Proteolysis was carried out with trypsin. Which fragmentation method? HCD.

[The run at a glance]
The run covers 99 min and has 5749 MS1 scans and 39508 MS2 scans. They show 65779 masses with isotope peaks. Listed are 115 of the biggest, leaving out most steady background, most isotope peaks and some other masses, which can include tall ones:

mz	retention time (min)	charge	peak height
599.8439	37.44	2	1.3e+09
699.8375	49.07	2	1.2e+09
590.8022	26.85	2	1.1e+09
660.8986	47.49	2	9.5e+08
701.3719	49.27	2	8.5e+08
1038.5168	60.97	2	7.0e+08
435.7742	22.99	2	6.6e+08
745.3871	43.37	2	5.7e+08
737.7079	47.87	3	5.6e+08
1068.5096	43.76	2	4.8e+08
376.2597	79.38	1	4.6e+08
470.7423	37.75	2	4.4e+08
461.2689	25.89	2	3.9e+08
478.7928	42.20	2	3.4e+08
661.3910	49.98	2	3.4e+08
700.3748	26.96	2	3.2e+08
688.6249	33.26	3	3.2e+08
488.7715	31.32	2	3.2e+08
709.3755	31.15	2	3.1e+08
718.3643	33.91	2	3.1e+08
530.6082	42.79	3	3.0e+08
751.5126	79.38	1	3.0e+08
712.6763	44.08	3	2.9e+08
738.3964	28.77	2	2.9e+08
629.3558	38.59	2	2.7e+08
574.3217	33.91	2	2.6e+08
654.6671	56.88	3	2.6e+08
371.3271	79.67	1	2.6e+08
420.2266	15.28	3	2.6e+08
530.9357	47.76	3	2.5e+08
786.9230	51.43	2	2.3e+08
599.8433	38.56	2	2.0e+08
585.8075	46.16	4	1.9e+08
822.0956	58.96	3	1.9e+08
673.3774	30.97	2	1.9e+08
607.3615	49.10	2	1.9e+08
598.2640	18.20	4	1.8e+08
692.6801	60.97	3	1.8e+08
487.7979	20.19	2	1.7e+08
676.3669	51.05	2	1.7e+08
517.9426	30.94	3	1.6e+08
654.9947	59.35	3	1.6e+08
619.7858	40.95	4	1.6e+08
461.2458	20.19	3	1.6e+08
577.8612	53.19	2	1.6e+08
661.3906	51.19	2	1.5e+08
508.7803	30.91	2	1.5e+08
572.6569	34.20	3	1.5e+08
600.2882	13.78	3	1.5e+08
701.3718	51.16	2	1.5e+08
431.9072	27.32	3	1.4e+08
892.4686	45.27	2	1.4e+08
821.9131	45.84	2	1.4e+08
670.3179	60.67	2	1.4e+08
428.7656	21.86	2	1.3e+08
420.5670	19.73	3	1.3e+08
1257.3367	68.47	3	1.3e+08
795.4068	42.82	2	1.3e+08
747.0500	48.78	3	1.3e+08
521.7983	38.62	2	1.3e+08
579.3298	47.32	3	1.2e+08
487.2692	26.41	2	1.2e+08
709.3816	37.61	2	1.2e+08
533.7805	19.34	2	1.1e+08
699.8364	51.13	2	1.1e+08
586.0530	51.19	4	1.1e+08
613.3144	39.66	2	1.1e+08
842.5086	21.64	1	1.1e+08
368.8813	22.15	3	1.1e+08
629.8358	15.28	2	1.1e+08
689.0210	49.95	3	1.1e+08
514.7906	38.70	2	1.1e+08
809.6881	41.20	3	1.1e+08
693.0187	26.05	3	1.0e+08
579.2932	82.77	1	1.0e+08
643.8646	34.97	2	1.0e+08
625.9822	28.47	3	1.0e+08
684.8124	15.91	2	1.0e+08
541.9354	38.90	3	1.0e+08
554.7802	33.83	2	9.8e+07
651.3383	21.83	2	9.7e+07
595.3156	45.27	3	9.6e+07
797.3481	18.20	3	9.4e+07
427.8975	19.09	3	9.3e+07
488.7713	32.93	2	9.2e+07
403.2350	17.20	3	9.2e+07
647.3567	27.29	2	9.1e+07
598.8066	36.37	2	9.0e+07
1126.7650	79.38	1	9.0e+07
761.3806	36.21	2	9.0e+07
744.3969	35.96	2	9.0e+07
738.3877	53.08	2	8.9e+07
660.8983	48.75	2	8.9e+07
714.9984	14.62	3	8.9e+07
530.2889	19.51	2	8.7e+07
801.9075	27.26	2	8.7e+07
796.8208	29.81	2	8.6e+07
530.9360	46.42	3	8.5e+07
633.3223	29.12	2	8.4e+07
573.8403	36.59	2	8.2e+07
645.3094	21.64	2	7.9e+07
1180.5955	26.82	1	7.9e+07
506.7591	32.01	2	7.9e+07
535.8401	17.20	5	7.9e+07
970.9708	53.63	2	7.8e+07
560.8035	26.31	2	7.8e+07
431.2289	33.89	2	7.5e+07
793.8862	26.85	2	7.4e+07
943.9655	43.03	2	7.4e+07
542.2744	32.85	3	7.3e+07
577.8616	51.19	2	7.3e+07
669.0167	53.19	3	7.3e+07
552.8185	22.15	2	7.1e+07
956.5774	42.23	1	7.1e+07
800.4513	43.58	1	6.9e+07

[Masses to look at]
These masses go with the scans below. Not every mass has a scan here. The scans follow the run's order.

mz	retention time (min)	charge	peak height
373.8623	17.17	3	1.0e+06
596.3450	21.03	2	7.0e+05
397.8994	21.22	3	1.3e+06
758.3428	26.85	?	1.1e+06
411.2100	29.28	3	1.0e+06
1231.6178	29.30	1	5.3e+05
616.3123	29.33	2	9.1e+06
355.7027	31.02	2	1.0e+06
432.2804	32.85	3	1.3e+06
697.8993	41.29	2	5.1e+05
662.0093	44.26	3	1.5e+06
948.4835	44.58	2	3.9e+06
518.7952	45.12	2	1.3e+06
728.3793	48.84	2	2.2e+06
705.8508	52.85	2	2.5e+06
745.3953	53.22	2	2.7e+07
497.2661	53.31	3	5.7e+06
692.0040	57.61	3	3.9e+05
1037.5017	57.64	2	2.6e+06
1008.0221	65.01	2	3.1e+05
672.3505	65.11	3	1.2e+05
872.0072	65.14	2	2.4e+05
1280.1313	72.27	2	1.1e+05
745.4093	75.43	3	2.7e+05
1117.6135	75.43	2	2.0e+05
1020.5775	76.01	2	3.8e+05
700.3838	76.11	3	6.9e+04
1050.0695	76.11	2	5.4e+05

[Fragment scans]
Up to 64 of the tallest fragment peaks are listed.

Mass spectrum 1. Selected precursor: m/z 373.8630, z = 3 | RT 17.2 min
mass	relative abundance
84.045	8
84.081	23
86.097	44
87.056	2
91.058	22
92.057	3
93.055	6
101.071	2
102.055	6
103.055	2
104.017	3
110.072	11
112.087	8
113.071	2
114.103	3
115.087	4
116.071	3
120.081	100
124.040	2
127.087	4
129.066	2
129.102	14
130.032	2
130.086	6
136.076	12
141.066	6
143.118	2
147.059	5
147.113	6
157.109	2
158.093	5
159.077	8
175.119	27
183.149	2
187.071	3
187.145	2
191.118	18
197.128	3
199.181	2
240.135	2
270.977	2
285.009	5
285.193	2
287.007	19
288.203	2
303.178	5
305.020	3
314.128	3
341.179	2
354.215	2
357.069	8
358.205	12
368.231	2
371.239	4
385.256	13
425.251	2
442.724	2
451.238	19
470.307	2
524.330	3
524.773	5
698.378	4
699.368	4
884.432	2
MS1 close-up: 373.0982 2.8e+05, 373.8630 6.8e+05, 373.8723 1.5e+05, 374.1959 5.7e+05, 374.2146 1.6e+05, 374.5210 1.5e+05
Candidates, best first:
1. AFGEC[+71.0371]RPLR, probability 75%
Ions assigned: 84.045 = imm E-H2O | 86.097 = imm L/I | 102.055 = imm E | 112.087 = imm R-NH3 | 120.081 = imm F | 157.109 = y1-H2O | 158.093 = y1-NH3 | 159.077 = internal GE-CO | 175.119 = y1 | 187.071 = internal GE | 191.118 = a2 | 288.203 = y2 | 358.205 = y5 2+ | 368.231 = y3-NH3 | 385.256 = y3 | 442.724 = y7-NH3 2+ | 451.238 = y7 2+ | 524.330 = y4-NH3 | 524.773 = y8 2+ | 698.378 = y5-NH3

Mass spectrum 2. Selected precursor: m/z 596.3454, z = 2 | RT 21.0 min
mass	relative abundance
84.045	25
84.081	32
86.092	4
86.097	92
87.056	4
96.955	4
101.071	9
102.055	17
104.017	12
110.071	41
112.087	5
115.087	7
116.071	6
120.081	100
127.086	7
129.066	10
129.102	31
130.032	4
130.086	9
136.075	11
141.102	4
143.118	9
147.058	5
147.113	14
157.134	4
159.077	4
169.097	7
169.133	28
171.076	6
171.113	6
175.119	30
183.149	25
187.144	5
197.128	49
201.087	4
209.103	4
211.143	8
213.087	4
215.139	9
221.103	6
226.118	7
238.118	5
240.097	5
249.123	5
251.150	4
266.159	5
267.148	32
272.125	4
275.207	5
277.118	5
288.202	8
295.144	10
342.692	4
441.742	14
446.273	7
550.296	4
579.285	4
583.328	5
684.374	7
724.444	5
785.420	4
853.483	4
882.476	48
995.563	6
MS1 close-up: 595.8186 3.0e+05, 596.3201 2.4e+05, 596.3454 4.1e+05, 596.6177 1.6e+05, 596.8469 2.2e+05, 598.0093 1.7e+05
Candidates, best first:
1. VPIPTTHLSAR, probability 99%
Ions assigned: 86.097 = imm L/I | 110.071 = imm H | 112.087 = imm R-NH3 | 169.133 = a2 | 175.119 = y1 | 197.128 = b2 | 342.692 = y6 2+ | 441.742 = y8 2+ | 446.273 = y4 | 550.296 = internal PTTHL | 583.328 = y5 | 684.374 = y6 | 785.420 = y7 | 882.476 = y8 | 995.563 = y9

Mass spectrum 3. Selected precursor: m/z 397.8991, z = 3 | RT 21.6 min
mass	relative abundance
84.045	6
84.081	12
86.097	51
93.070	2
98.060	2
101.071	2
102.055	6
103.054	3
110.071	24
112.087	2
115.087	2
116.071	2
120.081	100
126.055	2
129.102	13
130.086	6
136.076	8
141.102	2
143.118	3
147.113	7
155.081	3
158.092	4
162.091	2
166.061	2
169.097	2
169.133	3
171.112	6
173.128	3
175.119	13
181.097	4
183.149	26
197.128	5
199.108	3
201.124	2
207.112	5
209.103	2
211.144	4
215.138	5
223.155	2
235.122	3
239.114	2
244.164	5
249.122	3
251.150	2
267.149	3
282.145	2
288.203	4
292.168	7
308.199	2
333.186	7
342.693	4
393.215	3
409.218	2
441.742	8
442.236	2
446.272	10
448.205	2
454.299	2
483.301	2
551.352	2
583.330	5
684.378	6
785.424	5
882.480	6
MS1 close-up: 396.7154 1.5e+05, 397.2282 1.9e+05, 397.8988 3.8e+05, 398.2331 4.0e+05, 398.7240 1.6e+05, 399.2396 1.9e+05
Same neutral mass as scan 2, at another charge. The peaks in common include scan 2's y1, y4, y5, y6, y6 2+, y7, y8 and y8 2+.
Candidates, best first:
1. VPIPTTHLSAR, probability 99%
Ions assigned: 86.097 = imm L/I | 110.071 = imm H | 112.087 = imm R-NH3 | 158.092 = y1-NH3 | 169.133 = a2 | 175.119 = y1 | 197.128 = b2 | 292.168 = y5 2+ | 308.199 = internal PIP | 333.186 = y3 | 342.693 = y6 2+ | 393.215 = y7 2+ | 409.218 = internal HLSA | 441.742 = y8 2+ | 446.272 = y4 | 583.330 = y5 | 684.378 = y6 | 785.424 = y7 | 882.480 = y8

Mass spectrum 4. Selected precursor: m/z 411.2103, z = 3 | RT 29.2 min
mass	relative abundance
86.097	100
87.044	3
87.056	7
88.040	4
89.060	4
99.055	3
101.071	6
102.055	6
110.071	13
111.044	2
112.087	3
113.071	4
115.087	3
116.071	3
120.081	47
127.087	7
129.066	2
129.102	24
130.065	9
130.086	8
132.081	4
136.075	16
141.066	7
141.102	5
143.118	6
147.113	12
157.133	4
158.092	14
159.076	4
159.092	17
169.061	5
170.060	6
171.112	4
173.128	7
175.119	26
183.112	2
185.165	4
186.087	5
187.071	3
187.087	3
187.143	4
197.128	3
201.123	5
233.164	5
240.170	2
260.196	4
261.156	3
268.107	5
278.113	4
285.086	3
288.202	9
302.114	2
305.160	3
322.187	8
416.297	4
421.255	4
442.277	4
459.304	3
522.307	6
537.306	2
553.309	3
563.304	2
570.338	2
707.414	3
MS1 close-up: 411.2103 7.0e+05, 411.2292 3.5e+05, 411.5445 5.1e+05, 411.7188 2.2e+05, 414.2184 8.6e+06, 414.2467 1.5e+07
Candidates, best first:
1. NAWDASQK[+43.0058]IR, probability 40%
Ions assigned: 86.097 = imm L/I | 87.056 = a1 | 88.040 = imm D | 101.071 = imm Q | 112.087 = imm R-NH3 | 158.092 = a2 | 159.092 = imm W | 169.061 = b2-NH3 | 175.119 = y1 | 186.087 = b2 | 288.202 = y2 | 442.277 = y3-NH3 | 459.304 = y3 | 570.338 = y4-NH3

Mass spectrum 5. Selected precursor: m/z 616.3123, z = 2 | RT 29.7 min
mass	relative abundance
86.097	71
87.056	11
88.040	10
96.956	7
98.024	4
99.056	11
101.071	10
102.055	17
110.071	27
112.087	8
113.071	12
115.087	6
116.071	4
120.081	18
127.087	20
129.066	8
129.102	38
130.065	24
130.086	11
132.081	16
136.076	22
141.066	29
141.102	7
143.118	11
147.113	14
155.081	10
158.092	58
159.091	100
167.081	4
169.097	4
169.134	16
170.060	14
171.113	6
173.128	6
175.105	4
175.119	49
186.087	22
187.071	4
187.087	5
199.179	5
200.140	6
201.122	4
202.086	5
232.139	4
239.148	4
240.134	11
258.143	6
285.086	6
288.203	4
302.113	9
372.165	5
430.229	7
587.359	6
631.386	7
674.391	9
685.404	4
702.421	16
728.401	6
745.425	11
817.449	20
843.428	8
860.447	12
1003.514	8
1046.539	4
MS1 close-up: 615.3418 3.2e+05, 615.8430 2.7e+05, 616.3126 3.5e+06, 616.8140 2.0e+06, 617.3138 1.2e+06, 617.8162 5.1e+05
Candidates, best first:
1. NAWDASQK[+43.0058]IR, probability 85%
Ions assigned: 86.097 = imm L/I | 87.056 = a1 | 88.040 = imm D | 101.071 = imm Q | 112.087 = imm R-NH3 | 158.092 = a2 | 159.091 = imm W | 175.119 = y1 | 186.087 = b2 | 187.071 = internal DA | 288.203 = y2 | 302.113 = internal WD | 372.165 = b3 | 587.359 = y4 | 674.391 = y5 | 728.401 = y6-NH3 | 745.425 = y6 | 843.428 = y7-NH3 | 860.447 = y7 | 1046.539 = y8

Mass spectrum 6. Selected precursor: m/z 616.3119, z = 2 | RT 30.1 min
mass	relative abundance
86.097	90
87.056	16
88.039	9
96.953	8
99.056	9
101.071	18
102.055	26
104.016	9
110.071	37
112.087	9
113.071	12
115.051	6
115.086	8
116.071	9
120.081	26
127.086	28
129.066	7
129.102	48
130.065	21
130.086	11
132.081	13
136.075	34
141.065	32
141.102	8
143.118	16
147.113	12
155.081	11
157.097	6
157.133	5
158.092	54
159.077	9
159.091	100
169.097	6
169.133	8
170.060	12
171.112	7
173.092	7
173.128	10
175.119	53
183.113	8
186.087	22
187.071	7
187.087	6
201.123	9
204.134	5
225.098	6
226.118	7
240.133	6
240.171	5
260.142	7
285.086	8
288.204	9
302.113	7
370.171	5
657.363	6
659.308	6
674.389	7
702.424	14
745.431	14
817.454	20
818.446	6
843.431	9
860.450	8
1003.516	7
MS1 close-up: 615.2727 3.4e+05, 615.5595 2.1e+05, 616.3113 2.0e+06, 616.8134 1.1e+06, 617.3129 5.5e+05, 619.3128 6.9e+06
The same precursor as scan 5 and at about the same time. The peaks in common include scan 5's b2, y1, y2, y5, y6 and y7.
Candidates, best first:
1. NAWDASQK[+43.0058]IR, probability 85%
Ions assigned: 86.097 = imm L/I | 87.056 = a1 | 88.039 = imm D | 101.071 = imm Q | 112.087 = imm R-NH3 | 158.092 = a2 | 159.091 = imm W | 175.119 = y1 | 186.087 = b2 | 288.204 = y2 | 657.363 = y5-NH3 | 674.389 = y5 | 745.431 = y6 | 843.431 = y7-NH3 | 860.450 = y7

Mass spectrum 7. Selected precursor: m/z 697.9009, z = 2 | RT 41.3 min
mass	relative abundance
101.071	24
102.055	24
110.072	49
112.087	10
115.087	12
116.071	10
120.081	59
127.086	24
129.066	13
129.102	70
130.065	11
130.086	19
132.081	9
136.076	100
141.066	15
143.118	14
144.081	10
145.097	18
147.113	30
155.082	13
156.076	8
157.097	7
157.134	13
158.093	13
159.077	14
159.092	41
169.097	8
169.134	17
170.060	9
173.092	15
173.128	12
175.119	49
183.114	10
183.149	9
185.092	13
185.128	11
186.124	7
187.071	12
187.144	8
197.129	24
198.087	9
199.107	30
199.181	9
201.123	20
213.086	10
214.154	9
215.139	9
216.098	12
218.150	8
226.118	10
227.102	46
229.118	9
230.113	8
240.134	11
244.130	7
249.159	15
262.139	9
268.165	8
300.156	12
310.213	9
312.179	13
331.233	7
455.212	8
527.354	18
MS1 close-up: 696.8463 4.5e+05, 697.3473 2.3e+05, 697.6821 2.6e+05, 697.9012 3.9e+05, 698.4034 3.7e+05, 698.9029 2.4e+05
Candidates, best first:
1. LSPELDAAAPVLAK, probability 90%
Ions assigned: 102.055 = imm E | 129.102 = y1-H2O | 130.086 = y1-NH3 | 147.113 = y1 | 173.128 = a2 | 183.114 = b2-H2O | 201.123 = b2 | 218.150 = y2 | 331.233 = y3 | 527.354 = y5

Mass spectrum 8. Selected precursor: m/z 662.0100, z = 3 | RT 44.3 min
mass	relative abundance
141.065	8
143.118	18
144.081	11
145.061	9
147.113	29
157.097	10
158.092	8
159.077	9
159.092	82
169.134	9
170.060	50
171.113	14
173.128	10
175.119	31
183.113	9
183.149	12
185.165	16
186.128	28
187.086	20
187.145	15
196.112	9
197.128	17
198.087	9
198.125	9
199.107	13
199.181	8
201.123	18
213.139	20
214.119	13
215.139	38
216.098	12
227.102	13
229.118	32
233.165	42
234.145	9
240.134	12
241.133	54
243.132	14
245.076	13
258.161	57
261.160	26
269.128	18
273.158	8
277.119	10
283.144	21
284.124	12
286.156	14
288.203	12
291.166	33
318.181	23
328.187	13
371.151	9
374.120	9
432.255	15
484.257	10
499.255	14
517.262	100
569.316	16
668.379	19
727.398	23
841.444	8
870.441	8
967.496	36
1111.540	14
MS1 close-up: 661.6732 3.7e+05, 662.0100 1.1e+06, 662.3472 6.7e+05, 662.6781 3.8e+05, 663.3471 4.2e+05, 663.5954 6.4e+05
Candidates, best first:
1. FLGVGLASGAGSPSDVHSLGR, probability 90%
Ions assigned: 158.092 = y1-NH3 | 175.119 = y1 | 233.165 = a2 | 261.160 = b2 | 318.181 = b3 | 432.255 = y4 | 569.316 = y5 | 668.379 = y6 | 870.441 = y8 | 967.496 = y9 | 1111.540 = y11
Likely also present: WVEILDEEKNPIPEGSK (3+), giving 147.113 = y1 | 234.145 = y2 | 286.156 = b2 | 291.166 = y3 | 517.262 = y5 | 727.398 = y7 | 841.444 = y8

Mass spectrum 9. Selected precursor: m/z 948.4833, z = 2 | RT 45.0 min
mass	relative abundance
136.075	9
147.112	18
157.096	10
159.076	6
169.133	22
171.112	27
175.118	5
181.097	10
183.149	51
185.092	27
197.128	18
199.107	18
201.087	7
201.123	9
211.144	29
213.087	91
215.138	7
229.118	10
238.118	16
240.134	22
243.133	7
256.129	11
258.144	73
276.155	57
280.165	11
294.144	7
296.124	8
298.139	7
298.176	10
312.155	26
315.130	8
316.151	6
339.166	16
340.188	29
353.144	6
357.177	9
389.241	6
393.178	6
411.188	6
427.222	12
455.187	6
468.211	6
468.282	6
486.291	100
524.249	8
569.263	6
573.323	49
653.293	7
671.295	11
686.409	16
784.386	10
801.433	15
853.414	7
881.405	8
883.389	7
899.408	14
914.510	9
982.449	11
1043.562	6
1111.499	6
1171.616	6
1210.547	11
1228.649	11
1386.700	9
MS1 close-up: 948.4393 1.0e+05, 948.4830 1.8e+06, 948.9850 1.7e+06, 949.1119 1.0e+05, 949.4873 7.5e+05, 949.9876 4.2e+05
Candidates, best first:
1. VPDPTGTGGAEIDISPIEK, probability 99%
Ions assigned: 147.112 = y1 | 157.096 = internal SP-CO | 159.076 = internal TG | 169.133 = a2 | 171.112 = internal PT-CO | 181.097 = internal PT-H2O | 183.149 = internal PI-CO | 185.092 = internal SP | 197.128 = b2 | 199.107 = internal PT | 201.087 = internal AE | 201.123 = internal IS | 211.144 = internal PI | 213.087 = internal PD | 215.138 = internal EI-CO | 229.118 = internal ID | 238.118 = internal PTG-H2O | 243.133 = internal EI | 256.129 = internal PTG | 258.144 = y2-H2O | 276.155 = y2 | 280.165 = internal ISP-H2O | 294.144 = b3-H2O | 298.139 = internal DIS-H2O | 298.176 = internal ISP | 312.155 = b3 | 315.130 = internal GGAE | 316.151 = internal DIS | 340.188 = internal PIE | 357.177 = internal PTGT | 389.241 = y3 | 411.188 = internal PDPT | 468.211 = internal PDPTG | 468.282 = y4-H2O | 486.291 = y4 | 573.323 = y5 | 686.409 = y6 | 784.386 = y16-NH3 2+ | 801.433 = y7 | 853.414 = b10 | 914.510 = y8 | 982.449 = b11 | 1043.562 = y9 | 1171.616 = y11 | 1210.547 = b13 | 1228.649 = y12 | 1386.700 = y14

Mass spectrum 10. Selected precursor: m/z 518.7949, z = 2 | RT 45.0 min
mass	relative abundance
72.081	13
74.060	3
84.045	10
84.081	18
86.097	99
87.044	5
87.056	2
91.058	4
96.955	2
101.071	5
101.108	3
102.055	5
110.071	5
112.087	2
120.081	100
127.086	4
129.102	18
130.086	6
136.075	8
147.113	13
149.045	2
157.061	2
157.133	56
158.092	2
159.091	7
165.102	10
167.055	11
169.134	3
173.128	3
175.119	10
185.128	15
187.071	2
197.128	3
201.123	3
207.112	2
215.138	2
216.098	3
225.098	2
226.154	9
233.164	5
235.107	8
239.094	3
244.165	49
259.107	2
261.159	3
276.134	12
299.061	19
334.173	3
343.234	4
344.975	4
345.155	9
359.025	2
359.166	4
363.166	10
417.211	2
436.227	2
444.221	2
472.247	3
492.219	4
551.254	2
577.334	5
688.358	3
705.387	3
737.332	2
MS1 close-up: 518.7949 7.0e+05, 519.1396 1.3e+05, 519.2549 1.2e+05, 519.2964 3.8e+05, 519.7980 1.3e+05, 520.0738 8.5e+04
Candidates, best first:
1. ALFQSFVPK, probability 99%
Ions assigned: 72.081 = imm V | 84.045 = imm Q-NH3 | 84.081 = imm K-NH3 | 86.097 = imm L/I | 101.071 = imm Q | 101.108 = imm K | 120.081 = imm F | 129.102 = y1-H2O | 130.086 = y1-NH3 | 147.113 = y1 | 157.133 = a2 | 169.134 = internal VP-CO | 185.128 = b2 | 197.128 = internal VP | 207.112 = internal SF-CO | 216.098 = internal QS | 226.154 = y2-H2O | 233.164 = internal LF-CO | 235.107 = internal SF | 244.165 = y2 | 261.159 = internal LF | 276.134 = internal FQ | 334.173 = internal SFV | 343.234 = y3 | 345.155 = internal FQS-H2O | 363.166 = internal FQS | 577.334 = y5 | 705.387 = y6

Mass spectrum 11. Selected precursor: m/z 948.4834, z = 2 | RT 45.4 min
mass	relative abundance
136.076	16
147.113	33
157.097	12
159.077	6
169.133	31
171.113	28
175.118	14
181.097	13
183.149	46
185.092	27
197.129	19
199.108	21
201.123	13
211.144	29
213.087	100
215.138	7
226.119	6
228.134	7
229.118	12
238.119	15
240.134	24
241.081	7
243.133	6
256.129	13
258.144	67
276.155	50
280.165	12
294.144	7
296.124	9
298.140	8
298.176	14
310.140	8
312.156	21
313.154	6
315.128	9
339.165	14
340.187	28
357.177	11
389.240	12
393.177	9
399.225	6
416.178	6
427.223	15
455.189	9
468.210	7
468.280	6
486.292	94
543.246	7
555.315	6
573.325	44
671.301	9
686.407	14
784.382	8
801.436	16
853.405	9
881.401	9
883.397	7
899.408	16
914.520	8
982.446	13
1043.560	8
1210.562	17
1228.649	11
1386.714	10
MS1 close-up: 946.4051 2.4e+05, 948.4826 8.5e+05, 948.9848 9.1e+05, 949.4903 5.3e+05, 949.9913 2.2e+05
Same precursor as scan 9 and at about the same time. Recurring here: scan 9's y4, y5, y6, y7, y8, y9, y12 and y14.
Candidates, best first:
1. VPDPTGTGGAEIDISPIEK, probability 99%
Ions assigned: 147.113 = y1 | 157.097 = internal SP-CO | 159.077 = internal TG | 169.133 = a2 | 171.113 = internal PT-CO | 181.097 = internal PT-H2O | 183.149 = internal PI-CO | 185.092 = internal SP | 197.129 = b2 | 199.108 = internal PT | 201.123 = internal IS | 211.144 = internal PI | 213.087 = internal PD | 215.138 = internal EI-CO | 229.118 = internal ID | 238.119 = internal PTG-H2O | 243.133 = internal EI | 256.129 = internal PTG | 258.144 = y2-H2O | 276.155 = y2 | 280.165 = internal ISP-H2O | 294.144 = b3-H2O | 298.176 = internal ISP | 310.140 = internal PDP | 312.156 = b3 | 315.128 = internal GGAE | 340.187 = internal PIE | 357.177 = internal PTGT | 389.240 = y3 | 468.210 = internal PDPTG | 468.280 = y4-H2O | 486.292 = y4 | 555.315 = y5-H2O | 573.325 = y5 | 686.407 = y6 | 801.436 = y7 | 853.405 = b10 | 914.520 = y8 | 982.446 = b11 | 1043.560 = y9 | 1210.562 = b13 | 1228.649 = y12 | 1386.714 = y14

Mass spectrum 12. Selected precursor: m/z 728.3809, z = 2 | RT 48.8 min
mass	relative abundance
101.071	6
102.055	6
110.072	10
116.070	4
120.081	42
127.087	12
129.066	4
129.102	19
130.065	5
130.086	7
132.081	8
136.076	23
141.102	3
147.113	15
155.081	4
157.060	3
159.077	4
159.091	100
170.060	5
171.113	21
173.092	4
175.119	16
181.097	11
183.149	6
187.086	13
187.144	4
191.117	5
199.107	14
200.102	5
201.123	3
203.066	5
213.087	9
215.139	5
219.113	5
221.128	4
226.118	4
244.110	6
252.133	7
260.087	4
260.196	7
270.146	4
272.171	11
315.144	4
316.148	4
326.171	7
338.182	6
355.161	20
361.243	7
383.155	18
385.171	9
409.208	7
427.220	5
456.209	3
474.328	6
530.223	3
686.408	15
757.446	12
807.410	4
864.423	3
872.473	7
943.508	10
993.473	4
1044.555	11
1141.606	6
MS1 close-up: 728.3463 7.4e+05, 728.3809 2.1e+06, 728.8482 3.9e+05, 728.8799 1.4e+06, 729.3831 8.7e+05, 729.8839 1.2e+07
Candidates, best first:
1. AGWPTADAPDLTLK, probability 99%
Ions assigned: 101.071 = a2 | 129.066 = b2 | 129.102 = y1-H2O | 130.086 = y1-NH3 | 147.113 = y1 | 159.091 = imm W | 252.133 = internal PTA-H2O | 260.196 = y2 | 270.146 = internal PTA | 315.144 = b3 | 326.171 = internal PDL | 355.161 = internal ADAP | 361.243 = y3 | 385.171 = internal PTAD | 427.220 = internal PDLT | 456.209 = internal PTADA | 474.328 = y4 | 686.408 = y6 | 757.446 = y7 | 872.473 = y8 | 943.508 = y9 | 1044.555 = y10 | 1141.606 = y11

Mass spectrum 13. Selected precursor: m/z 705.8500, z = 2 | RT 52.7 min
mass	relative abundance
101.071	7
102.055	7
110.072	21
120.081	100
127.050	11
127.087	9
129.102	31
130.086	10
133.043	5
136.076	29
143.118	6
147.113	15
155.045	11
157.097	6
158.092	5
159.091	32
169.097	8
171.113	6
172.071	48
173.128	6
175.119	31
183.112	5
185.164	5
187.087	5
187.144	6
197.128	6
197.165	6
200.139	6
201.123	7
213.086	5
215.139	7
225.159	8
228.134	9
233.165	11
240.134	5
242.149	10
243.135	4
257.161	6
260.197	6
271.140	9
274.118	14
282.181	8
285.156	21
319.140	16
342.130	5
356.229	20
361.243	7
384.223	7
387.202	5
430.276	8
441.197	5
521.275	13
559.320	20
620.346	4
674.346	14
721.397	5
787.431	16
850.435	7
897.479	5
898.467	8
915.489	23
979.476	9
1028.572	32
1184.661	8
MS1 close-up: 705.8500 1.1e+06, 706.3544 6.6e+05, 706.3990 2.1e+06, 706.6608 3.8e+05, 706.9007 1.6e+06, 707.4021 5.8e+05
Candidates, best first:
1. GNFLEETVC[+57.0215]TLK, probability 99%
Ions assigned: 102.055 = imm E | 120.081 = imm F | 129.102 = y1-H2O | 130.086 = y1-NH3 | 133.043 = imm C(cam) | 147.113 = y1 | 155.045 = b2-NH3 | 172.071 = b2 | 260.197 = y2 | 319.140 = b3 | 361.243 = y3 | 521.275 = y4 | 620.346 = y5 | 721.397 = y6 | 850.435 = y7 | 979.476 = y8
Likely also present: GGIGVIQIDEAALR (2+), giving 175.119 = y1 | 228.134 = b3 | 285.156 = b4 | 384.223 = b5 | 430.276 = y4 | 559.320 = y5 | 674.346 = y6 | 787.431 = y7 | 915.489 = y8 | 1028.572 = y9 | 1184.661 = y11

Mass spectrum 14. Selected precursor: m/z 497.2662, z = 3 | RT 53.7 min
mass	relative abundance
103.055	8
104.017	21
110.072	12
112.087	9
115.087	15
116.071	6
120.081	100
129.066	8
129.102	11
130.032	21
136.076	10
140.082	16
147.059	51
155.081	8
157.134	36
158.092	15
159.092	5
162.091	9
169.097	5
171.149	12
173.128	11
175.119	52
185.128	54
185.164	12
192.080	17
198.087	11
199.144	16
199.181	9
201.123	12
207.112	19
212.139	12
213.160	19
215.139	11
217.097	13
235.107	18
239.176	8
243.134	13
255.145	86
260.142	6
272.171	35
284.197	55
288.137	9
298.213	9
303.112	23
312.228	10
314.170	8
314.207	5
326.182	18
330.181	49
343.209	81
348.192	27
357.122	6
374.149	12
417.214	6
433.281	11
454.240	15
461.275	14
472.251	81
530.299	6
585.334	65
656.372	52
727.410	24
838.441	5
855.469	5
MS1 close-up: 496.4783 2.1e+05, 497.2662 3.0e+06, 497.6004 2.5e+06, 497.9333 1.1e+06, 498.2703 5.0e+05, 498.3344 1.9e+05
Candidates, best first:
1. FSLLC[+71.0371]QAALEAPR, probability 90%
Ions assigned: 112.087 = imm R-NH3 | 120.081 = imm F | 157.134 = internal AL-CO | 158.092 = y1-NH3 | 169.097 = internal AP | 173.128 = internal SL-CO | 175.119 = y1 | 185.128 = internal AL | 201.123 = internal SL | 207.112 = a2 | 215.139 = internal LE-CO | 217.097 = b2-H2O | 235.107 = b2 | 243.134 = internal LE | 255.145 = y2-NH3 | 260.142 = internal LC[+71.0371]-CO | 272.171 = y2 | 288.137 = internal LC[+71.0371] | 303.112 = internal C[+71.0371]Q | 314.170 = internal ALE | 314.207 = internal SLL | 326.182 = y3-NH3 | 330.181 = b3-H2O | 343.209 = y3 | 348.192 = b3 | 374.149 = internal C[+71.0371]QA | 433.281 = a4 | 454.240 = y4-H2O | 461.275 = b4 | 472.251 = y4 | 585.334 = y5 | 656.372 = y6 | 727.410 = y7 | 838.441 = y8-NH3 | 855.469 = y8

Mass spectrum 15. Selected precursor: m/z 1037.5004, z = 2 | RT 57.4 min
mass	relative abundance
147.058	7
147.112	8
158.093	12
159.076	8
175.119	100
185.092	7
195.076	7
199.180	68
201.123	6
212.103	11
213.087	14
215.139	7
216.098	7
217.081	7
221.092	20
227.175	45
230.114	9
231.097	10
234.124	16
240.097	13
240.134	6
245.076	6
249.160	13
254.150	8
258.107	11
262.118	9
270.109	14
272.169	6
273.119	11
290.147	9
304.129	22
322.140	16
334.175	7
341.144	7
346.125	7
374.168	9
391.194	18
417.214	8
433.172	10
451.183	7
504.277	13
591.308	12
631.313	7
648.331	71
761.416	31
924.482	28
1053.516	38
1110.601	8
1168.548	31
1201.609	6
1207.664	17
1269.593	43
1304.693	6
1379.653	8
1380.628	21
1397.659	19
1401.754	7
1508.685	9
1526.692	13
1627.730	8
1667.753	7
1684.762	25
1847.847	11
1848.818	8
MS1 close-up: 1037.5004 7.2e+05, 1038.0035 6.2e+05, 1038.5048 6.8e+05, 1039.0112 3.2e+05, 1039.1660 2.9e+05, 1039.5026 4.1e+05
Candidates, best first:
1. LLYGTEQTDEYIGSLTDR, probability 99%
Ions assigned: 158.093 = y1-NH3 | 159.076 = internal GT | 175.119 = y1 | 199.180 = a2 | 201.123 = internal SL | 212.103 = internal QT-H2O | 213.087 = internal TE-H2O | 215.139 = internal LT | 217.081 = internal TD | 221.092 = internal YG | 227.175 = b2 | 230.114 = internal QT | 231.097 = internal TE | 240.097 = internal EQ-H2O | 245.076 = internal DE | 258.107 = internal EQ | 273.119 = y2-NH3 | 290.147 = y2 | 304.129 = internal YGT-H2O | 322.140 = internal YGT | 334.175 = internal LYG | 346.125 = internal TDE | 374.168 = y3-NH3 | 391.194 = y3 | 451.183 = internal YGTE | 504.277 = y4 | 591.308 = y5 | 631.313 = y6-NH3 | 648.331 = y6 | 761.416 = y7 | 924.482 = y8 | 1053.516 = y9 | 1168.548 = y10 | 1269.593 = y11 | 1379.653 = y12-H2O | 1380.628 = y12-NH3 | 1397.659 = y12 | 1508.685 = y13-H2O | 1526.692 = y13 | 1627.730 = y14 | 1667.753 = y15-NH3 | 1684.762 = y15 | 1847.847 = y16

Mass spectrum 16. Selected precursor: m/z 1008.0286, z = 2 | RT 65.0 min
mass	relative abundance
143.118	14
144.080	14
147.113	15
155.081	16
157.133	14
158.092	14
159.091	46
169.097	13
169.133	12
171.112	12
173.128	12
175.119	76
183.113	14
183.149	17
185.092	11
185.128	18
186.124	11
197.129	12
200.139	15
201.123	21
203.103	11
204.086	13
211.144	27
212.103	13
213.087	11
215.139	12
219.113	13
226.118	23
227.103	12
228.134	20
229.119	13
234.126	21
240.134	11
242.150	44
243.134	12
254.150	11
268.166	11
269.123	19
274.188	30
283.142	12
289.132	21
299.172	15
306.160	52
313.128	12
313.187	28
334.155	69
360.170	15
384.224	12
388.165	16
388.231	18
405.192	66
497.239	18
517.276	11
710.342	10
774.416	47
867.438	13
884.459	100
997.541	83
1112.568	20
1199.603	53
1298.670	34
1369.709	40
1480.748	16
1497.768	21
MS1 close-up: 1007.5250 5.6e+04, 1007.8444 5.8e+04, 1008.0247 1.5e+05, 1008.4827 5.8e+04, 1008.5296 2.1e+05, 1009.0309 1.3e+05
Candidates, best first:
1. WFALQAVSDIPGNVENVR, probability 90%
Ions assigned: 143.118 = internal AV-CO | 155.081 = internal PG | 157.133 = internal AL-CO | 158.092 = y1-NH3 | 159.091 = imm W | 171.112 = internal AV | 175.119 = y1 | 183.149 = internal IP-CO | 185.128 = internal AL | 201.123 = internal DI-CO | 211.144 = internal IP | 219.113 = internal FA | 229.119 = internal DI | 242.150 = internal LQ | 268.166 = internal IPG | 269.123 = internal PGN | 274.188 = y2 | 299.172 = internal QAV | 306.160 = a2 | 313.187 = internal ALQ | 334.155 = b2 | 384.224 = internal ALQA | 388.231 = y3 | 405.192 = b3 | 497.239 = internal PGNVE | 517.276 = y4 | 867.438 = y8-NH3 | 884.459 = y8 | 997.541 = y9 | 1112.568 = y10 | 1199.603 = y11 | 1298.670 = y12 | 1369.709 = y13 | 1480.748 = b14-H2O | 1497.768 = y14

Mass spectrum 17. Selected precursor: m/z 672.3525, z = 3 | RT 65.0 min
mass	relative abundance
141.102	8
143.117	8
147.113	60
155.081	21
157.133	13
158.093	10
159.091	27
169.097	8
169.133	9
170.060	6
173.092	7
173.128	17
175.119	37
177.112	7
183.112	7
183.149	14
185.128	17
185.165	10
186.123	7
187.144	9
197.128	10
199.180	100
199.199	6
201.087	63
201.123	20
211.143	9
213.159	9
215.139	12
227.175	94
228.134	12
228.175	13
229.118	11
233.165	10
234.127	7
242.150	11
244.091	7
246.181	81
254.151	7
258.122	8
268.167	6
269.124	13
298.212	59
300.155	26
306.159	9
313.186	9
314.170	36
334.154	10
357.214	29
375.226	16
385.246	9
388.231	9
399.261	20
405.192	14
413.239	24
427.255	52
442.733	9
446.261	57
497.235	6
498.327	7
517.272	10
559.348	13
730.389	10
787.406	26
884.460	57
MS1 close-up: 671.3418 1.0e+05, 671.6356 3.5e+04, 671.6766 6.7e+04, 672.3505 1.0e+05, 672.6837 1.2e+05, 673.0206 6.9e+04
The same neutral mass as scan 16, at another charge and at about the same time. Recurring here: that scan's b2, b3, y1, y3, y4 and y8.
Candidates, best first:
1. WFALQAVSDIPGNVENVR, probability 90%
Ions assigned: 158.093 = y1-NH3 | 159.091 = imm W | 175.119 = y1 | 306.159 = a2 | 334.154 = b2 | 388.231 = y3 | 405.192 = b3 | 442.733 = y8 2+ | 517.272 = y4 | 730.389 = y6 | 787.406 = y7 | 884.460 = y8

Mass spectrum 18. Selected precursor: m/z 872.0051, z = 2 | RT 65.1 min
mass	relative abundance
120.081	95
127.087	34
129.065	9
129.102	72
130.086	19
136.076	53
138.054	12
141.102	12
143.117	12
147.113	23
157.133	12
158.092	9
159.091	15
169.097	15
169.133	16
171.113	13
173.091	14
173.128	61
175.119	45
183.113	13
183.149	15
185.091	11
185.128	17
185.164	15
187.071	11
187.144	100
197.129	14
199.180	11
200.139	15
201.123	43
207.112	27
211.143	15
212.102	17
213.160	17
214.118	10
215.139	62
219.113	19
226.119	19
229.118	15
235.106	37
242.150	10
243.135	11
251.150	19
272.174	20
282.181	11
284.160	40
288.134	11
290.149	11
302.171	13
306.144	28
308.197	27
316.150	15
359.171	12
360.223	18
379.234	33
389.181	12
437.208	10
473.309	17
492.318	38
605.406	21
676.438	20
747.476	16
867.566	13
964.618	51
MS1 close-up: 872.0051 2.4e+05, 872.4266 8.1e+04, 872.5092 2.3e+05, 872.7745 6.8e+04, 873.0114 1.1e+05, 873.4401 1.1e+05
Candidates, best first:
1. TLSFAASTPPLALIAAAK, probability 90%
Ions assigned: 120.081 = imm F | 129.102 = y1-H2O | 130.086 = y1-NH3 | 147.113 = y1 | 187.144 = a2 | 197.129 = b2-H2O | 200.139 = y2-H2O | 201.123 = y2-NH3 | 214.118 = internal AAA | 215.139 = b2 | 282.181 = internal PLA | 284.160 = b3-H2O | 288.134 = internal SFA-H2O | 290.149 = internal FAA | 302.171 = b3 | 306.144 = internal SFA | 308.197 = internal PPL | 360.223 = y4 | 379.234 = internal PPLA | 473.309 = y5 | 492.318 = internal PPLAL | 605.406 = internal PPLALI | 867.566 = y9 | 964.618 = y10

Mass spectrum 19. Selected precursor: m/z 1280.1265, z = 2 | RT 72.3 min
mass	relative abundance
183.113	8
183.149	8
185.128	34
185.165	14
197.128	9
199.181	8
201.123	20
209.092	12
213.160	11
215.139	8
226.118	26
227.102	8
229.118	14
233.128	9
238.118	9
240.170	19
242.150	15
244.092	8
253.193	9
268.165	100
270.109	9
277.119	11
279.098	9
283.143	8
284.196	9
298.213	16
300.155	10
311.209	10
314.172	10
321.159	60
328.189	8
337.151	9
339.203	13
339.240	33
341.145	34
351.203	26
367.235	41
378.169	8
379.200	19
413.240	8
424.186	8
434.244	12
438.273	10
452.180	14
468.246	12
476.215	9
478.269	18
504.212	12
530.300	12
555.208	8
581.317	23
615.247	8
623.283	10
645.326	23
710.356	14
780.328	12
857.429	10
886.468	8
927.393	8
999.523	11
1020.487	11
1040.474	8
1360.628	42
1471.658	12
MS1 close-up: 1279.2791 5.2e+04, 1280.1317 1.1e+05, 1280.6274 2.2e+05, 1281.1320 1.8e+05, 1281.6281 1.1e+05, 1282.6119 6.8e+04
Candidates, best first:
1. ALEPGLVYDIQPQDYFEFLC[+71.0371]K, probability 70%
Ions assigned: 185.128 = b2 | 268.165 = internal PGL | 314.172 = b3 | 321.159 = y2 | 339.203 = internal IQP | 341.145 = internal PQD | 367.235 = internal PGLV | 378.169 = internal VYD | 424.186 = internal FEF | 434.244 = y3 | 468.246 = b5 | 504.212 = internal PQDY | 530.300 = internal PGLVY | 555.208 = internal DYFE | 581.317 = y4 | 645.326 = internal PGLVYD | 710.356 = y5 | 857.429 = y6 | 1020.487 = y7 | 1360.628 = y10 | 1471.658 = y11-NH3

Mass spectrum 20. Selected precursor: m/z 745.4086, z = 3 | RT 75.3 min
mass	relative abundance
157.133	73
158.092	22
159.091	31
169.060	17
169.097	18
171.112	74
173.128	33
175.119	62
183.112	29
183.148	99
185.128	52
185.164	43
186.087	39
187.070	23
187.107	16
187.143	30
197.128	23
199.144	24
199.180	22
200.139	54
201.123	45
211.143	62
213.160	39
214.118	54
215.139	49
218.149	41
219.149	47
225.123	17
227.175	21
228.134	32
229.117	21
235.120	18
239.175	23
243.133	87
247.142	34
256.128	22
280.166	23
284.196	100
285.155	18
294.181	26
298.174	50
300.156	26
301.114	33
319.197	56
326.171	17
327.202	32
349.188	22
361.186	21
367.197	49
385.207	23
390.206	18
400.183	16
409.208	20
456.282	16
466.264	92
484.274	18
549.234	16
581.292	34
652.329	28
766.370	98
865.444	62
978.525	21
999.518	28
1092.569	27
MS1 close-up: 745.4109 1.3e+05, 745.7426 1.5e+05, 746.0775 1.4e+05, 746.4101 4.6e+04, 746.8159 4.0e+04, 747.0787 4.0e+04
Candidates, best first:
1. GLIEPISSVFVNLVNADFTAK, probability 99%
Ions assigned: 171.112 = b2 | 200.139 = y2-H2O | 201.123 = y2-NH3 | 218.149 = y2 | 225.123 = y4-NH3 2+ | 280.166 = internal PIS-H2O | 284.196 = b3 | 285.155 = internal VNA | 298.174 = internal PIS | 301.114 = internal NAD | 319.197 = y3 | 327.202 = internal VNL | 361.186 = internal FVN | 385.207 = internal PISS | 400.183 = internal VNAD | 466.264 = y4 | 484.274 = internal PISSV | 581.292 = y5 | 652.329 = y6 | 766.370 = y7 | 865.444 = y8 | 978.525 = y9 | 1092.569 = y10

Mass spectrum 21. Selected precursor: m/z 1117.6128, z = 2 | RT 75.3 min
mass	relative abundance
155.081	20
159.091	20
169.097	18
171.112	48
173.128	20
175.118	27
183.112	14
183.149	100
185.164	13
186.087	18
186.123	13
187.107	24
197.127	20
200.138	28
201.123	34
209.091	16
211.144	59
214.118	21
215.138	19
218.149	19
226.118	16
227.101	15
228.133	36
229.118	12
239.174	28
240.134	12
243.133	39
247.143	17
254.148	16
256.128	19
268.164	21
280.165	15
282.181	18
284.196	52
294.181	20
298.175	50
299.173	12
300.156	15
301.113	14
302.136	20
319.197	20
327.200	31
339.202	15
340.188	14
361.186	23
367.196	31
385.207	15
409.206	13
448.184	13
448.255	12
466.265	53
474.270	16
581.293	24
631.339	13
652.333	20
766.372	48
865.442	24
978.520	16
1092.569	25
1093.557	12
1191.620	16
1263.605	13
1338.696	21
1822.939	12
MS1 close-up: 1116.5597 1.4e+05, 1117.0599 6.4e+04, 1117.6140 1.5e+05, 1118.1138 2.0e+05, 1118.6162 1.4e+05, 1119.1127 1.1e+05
Same neutral mass as scan 20, at another charge and at about the same time. The peaks in common include scan 20's y3, y4, y5, y6, y7, y8, y9 and y10.
Candidates, best first:
1. GLIEPISSVFVNLVNADFTAK, probability 99%
Ions assigned: 171.112 = b2 | 200.138 = y2-H2O | 201.123 = y2-NH3 | 218.149 = y2 | 280.165 = internal PIS-H2O | 284.196 = b3 | 298.175 = internal PIS | 301.113 = internal NAD | 319.197 = y3 | 327.200 = internal VNL | 340.188 = internal IEP | 361.186 = internal FVN | 385.207 = internal PISS | 448.184 = internal NADF | 448.255 = y4-H2O | 466.265 = y4 | 474.270 = internal FVNL | 581.293 = y5 | 631.339 = internal PISSVF | 652.333 = y6 | 766.372 = y7 | 865.442 = y8 | 978.520 = y9 | 1092.569 = y10 | 1191.620 = y11 | 1338.696 = y12

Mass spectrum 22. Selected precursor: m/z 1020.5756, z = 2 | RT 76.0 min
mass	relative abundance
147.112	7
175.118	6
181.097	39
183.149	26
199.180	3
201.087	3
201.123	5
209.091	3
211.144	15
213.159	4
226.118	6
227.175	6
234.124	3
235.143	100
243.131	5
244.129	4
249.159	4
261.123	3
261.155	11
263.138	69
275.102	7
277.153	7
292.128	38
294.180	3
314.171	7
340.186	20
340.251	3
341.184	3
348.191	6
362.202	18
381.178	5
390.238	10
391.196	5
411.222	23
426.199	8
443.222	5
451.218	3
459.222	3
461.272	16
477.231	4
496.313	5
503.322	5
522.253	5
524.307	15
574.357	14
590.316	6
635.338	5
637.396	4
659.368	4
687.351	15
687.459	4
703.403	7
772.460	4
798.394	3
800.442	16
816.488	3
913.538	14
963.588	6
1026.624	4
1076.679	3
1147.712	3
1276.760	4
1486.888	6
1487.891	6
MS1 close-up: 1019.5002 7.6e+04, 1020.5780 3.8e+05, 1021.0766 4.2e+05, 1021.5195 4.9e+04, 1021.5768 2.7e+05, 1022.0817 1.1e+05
Candidates, best first:
1. YVYQPIEALYLLLVTNK, probability 99%
Ions assigned: 147.112 = y1 | 235.143 = a2 | 244.129 = y2-NH3 | 261.155 = y2 | 263.138 = b2 | 314.171 = internal IEA | 340.186 = internal PIE | 348.191 = internal ALY | 362.202 = y3 | 390.238 = internal LYL | 391.196 = internal VYQ | 411.222 = internal PIEA | 426.199 = b3 | 461.272 = y4 | 477.231 = internal EALY | 503.322 = internal LYLL | 524.307 = internal PIEAL | 574.357 = y5 | 963.588 = y8 | 1076.679 = y9 | 1147.712 = y10 | 1276.760 = y11 | 1486.888 = y13 | 1487.891 = y13 isotope

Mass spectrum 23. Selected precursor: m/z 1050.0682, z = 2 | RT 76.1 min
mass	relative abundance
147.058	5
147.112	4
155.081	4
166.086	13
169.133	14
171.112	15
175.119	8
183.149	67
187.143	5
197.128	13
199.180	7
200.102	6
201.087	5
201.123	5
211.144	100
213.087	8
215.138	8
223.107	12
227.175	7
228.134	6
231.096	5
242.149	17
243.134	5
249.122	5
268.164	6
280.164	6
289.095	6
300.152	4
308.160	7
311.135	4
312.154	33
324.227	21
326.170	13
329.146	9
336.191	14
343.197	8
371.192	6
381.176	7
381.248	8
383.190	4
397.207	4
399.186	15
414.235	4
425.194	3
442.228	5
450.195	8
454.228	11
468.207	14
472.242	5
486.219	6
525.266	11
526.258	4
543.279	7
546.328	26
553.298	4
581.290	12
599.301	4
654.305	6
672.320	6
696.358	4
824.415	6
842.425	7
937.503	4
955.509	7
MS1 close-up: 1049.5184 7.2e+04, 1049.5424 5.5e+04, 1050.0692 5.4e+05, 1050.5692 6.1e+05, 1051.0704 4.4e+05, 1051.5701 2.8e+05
Candidates, best first:
1. ETLQAEIGLPVDSSIPLIGF, probability 99%
Ions assigned: 166.086 = y1 | 213.087 = b2-H2O | 223.107 = y2 | 231.096 = b2 | 268.164 = internal GLP | 311.135 = internal QAE-H2O | 312.154 = internal PVD | 324.227 = internal IPL | 326.170 = b3-H2O | 329.146 = internal QAE | 336.191 = y3 | 343.197 = internal TLQ | 371.192 = internal AEIG | 381.248 = internal IGLP | 399.186 = internal PVDS | 414.235 = internal TLQA | 442.228 = internal LQAE | 454.228 = b4-H2O | 472.242 = b4 | 486.219 = internal PVDSS | 525.266 = b5-H2O | 543.279 = b5 | 546.328 = y5 | 599.301 = internal PVDSSI | 654.305 = b6-H2O | 672.320 = b6 | 824.415 = b8-H2O | 842.425 = b8 | 937.503 = b9-H2O | 955.509 = b9

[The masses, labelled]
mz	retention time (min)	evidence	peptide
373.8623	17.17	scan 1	AFGEC[+71.0371]RPLR (uncertain)
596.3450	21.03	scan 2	VPIPTTHLSAR
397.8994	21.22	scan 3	VPIPTTHLSAR
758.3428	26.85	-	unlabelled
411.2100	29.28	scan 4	NAWDASQK[+43.0058]IR (only a guess)
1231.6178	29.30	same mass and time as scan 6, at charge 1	NAWDASQK[+43.0058]IR
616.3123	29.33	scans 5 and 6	NAWDASQK[+43.0058]IR
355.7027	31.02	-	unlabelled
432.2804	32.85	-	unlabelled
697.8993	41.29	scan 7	LSPELDAAAPVLAK
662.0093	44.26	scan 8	FLGVGLASGAGSPSDVHSLGR
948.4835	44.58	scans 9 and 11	VPDPTGTGGAEIDISPIEK
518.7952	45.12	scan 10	ALFQSFVPK
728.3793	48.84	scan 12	AGWPTADAPDLTLK
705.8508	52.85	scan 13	GNFLEETVC[+57.0215]TLK
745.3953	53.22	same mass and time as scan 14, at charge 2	FSLLC[+71.0371]QAALEAPR
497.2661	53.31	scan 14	FSLLC[+71.0371]QAALEAPR
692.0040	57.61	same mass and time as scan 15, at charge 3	LLYGTEQTDEYIGSLTDR
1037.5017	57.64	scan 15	LLYGTEQTDEYIGSLTDR
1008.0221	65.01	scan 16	WFALQAVSDIPGNVENVR
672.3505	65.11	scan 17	WFALQAVSDIPGNVENVR
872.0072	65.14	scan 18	TLSFAASTPPLALIAAAK
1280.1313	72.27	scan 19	ALEPGLVYDIQPQDYFEFLC[+71.0371]K (uncertain)
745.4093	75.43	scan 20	GLIEPISSVFVNLVNADFTAK
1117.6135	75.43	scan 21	GLIEPISSVFVNLVNADFTAK
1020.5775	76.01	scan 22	YVYQPIEALYLLLVTNK
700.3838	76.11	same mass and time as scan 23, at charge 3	ETLQAEIGLPVDSSIPLIGF
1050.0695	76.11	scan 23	ETLQAEIGLPVDSSIPLIGF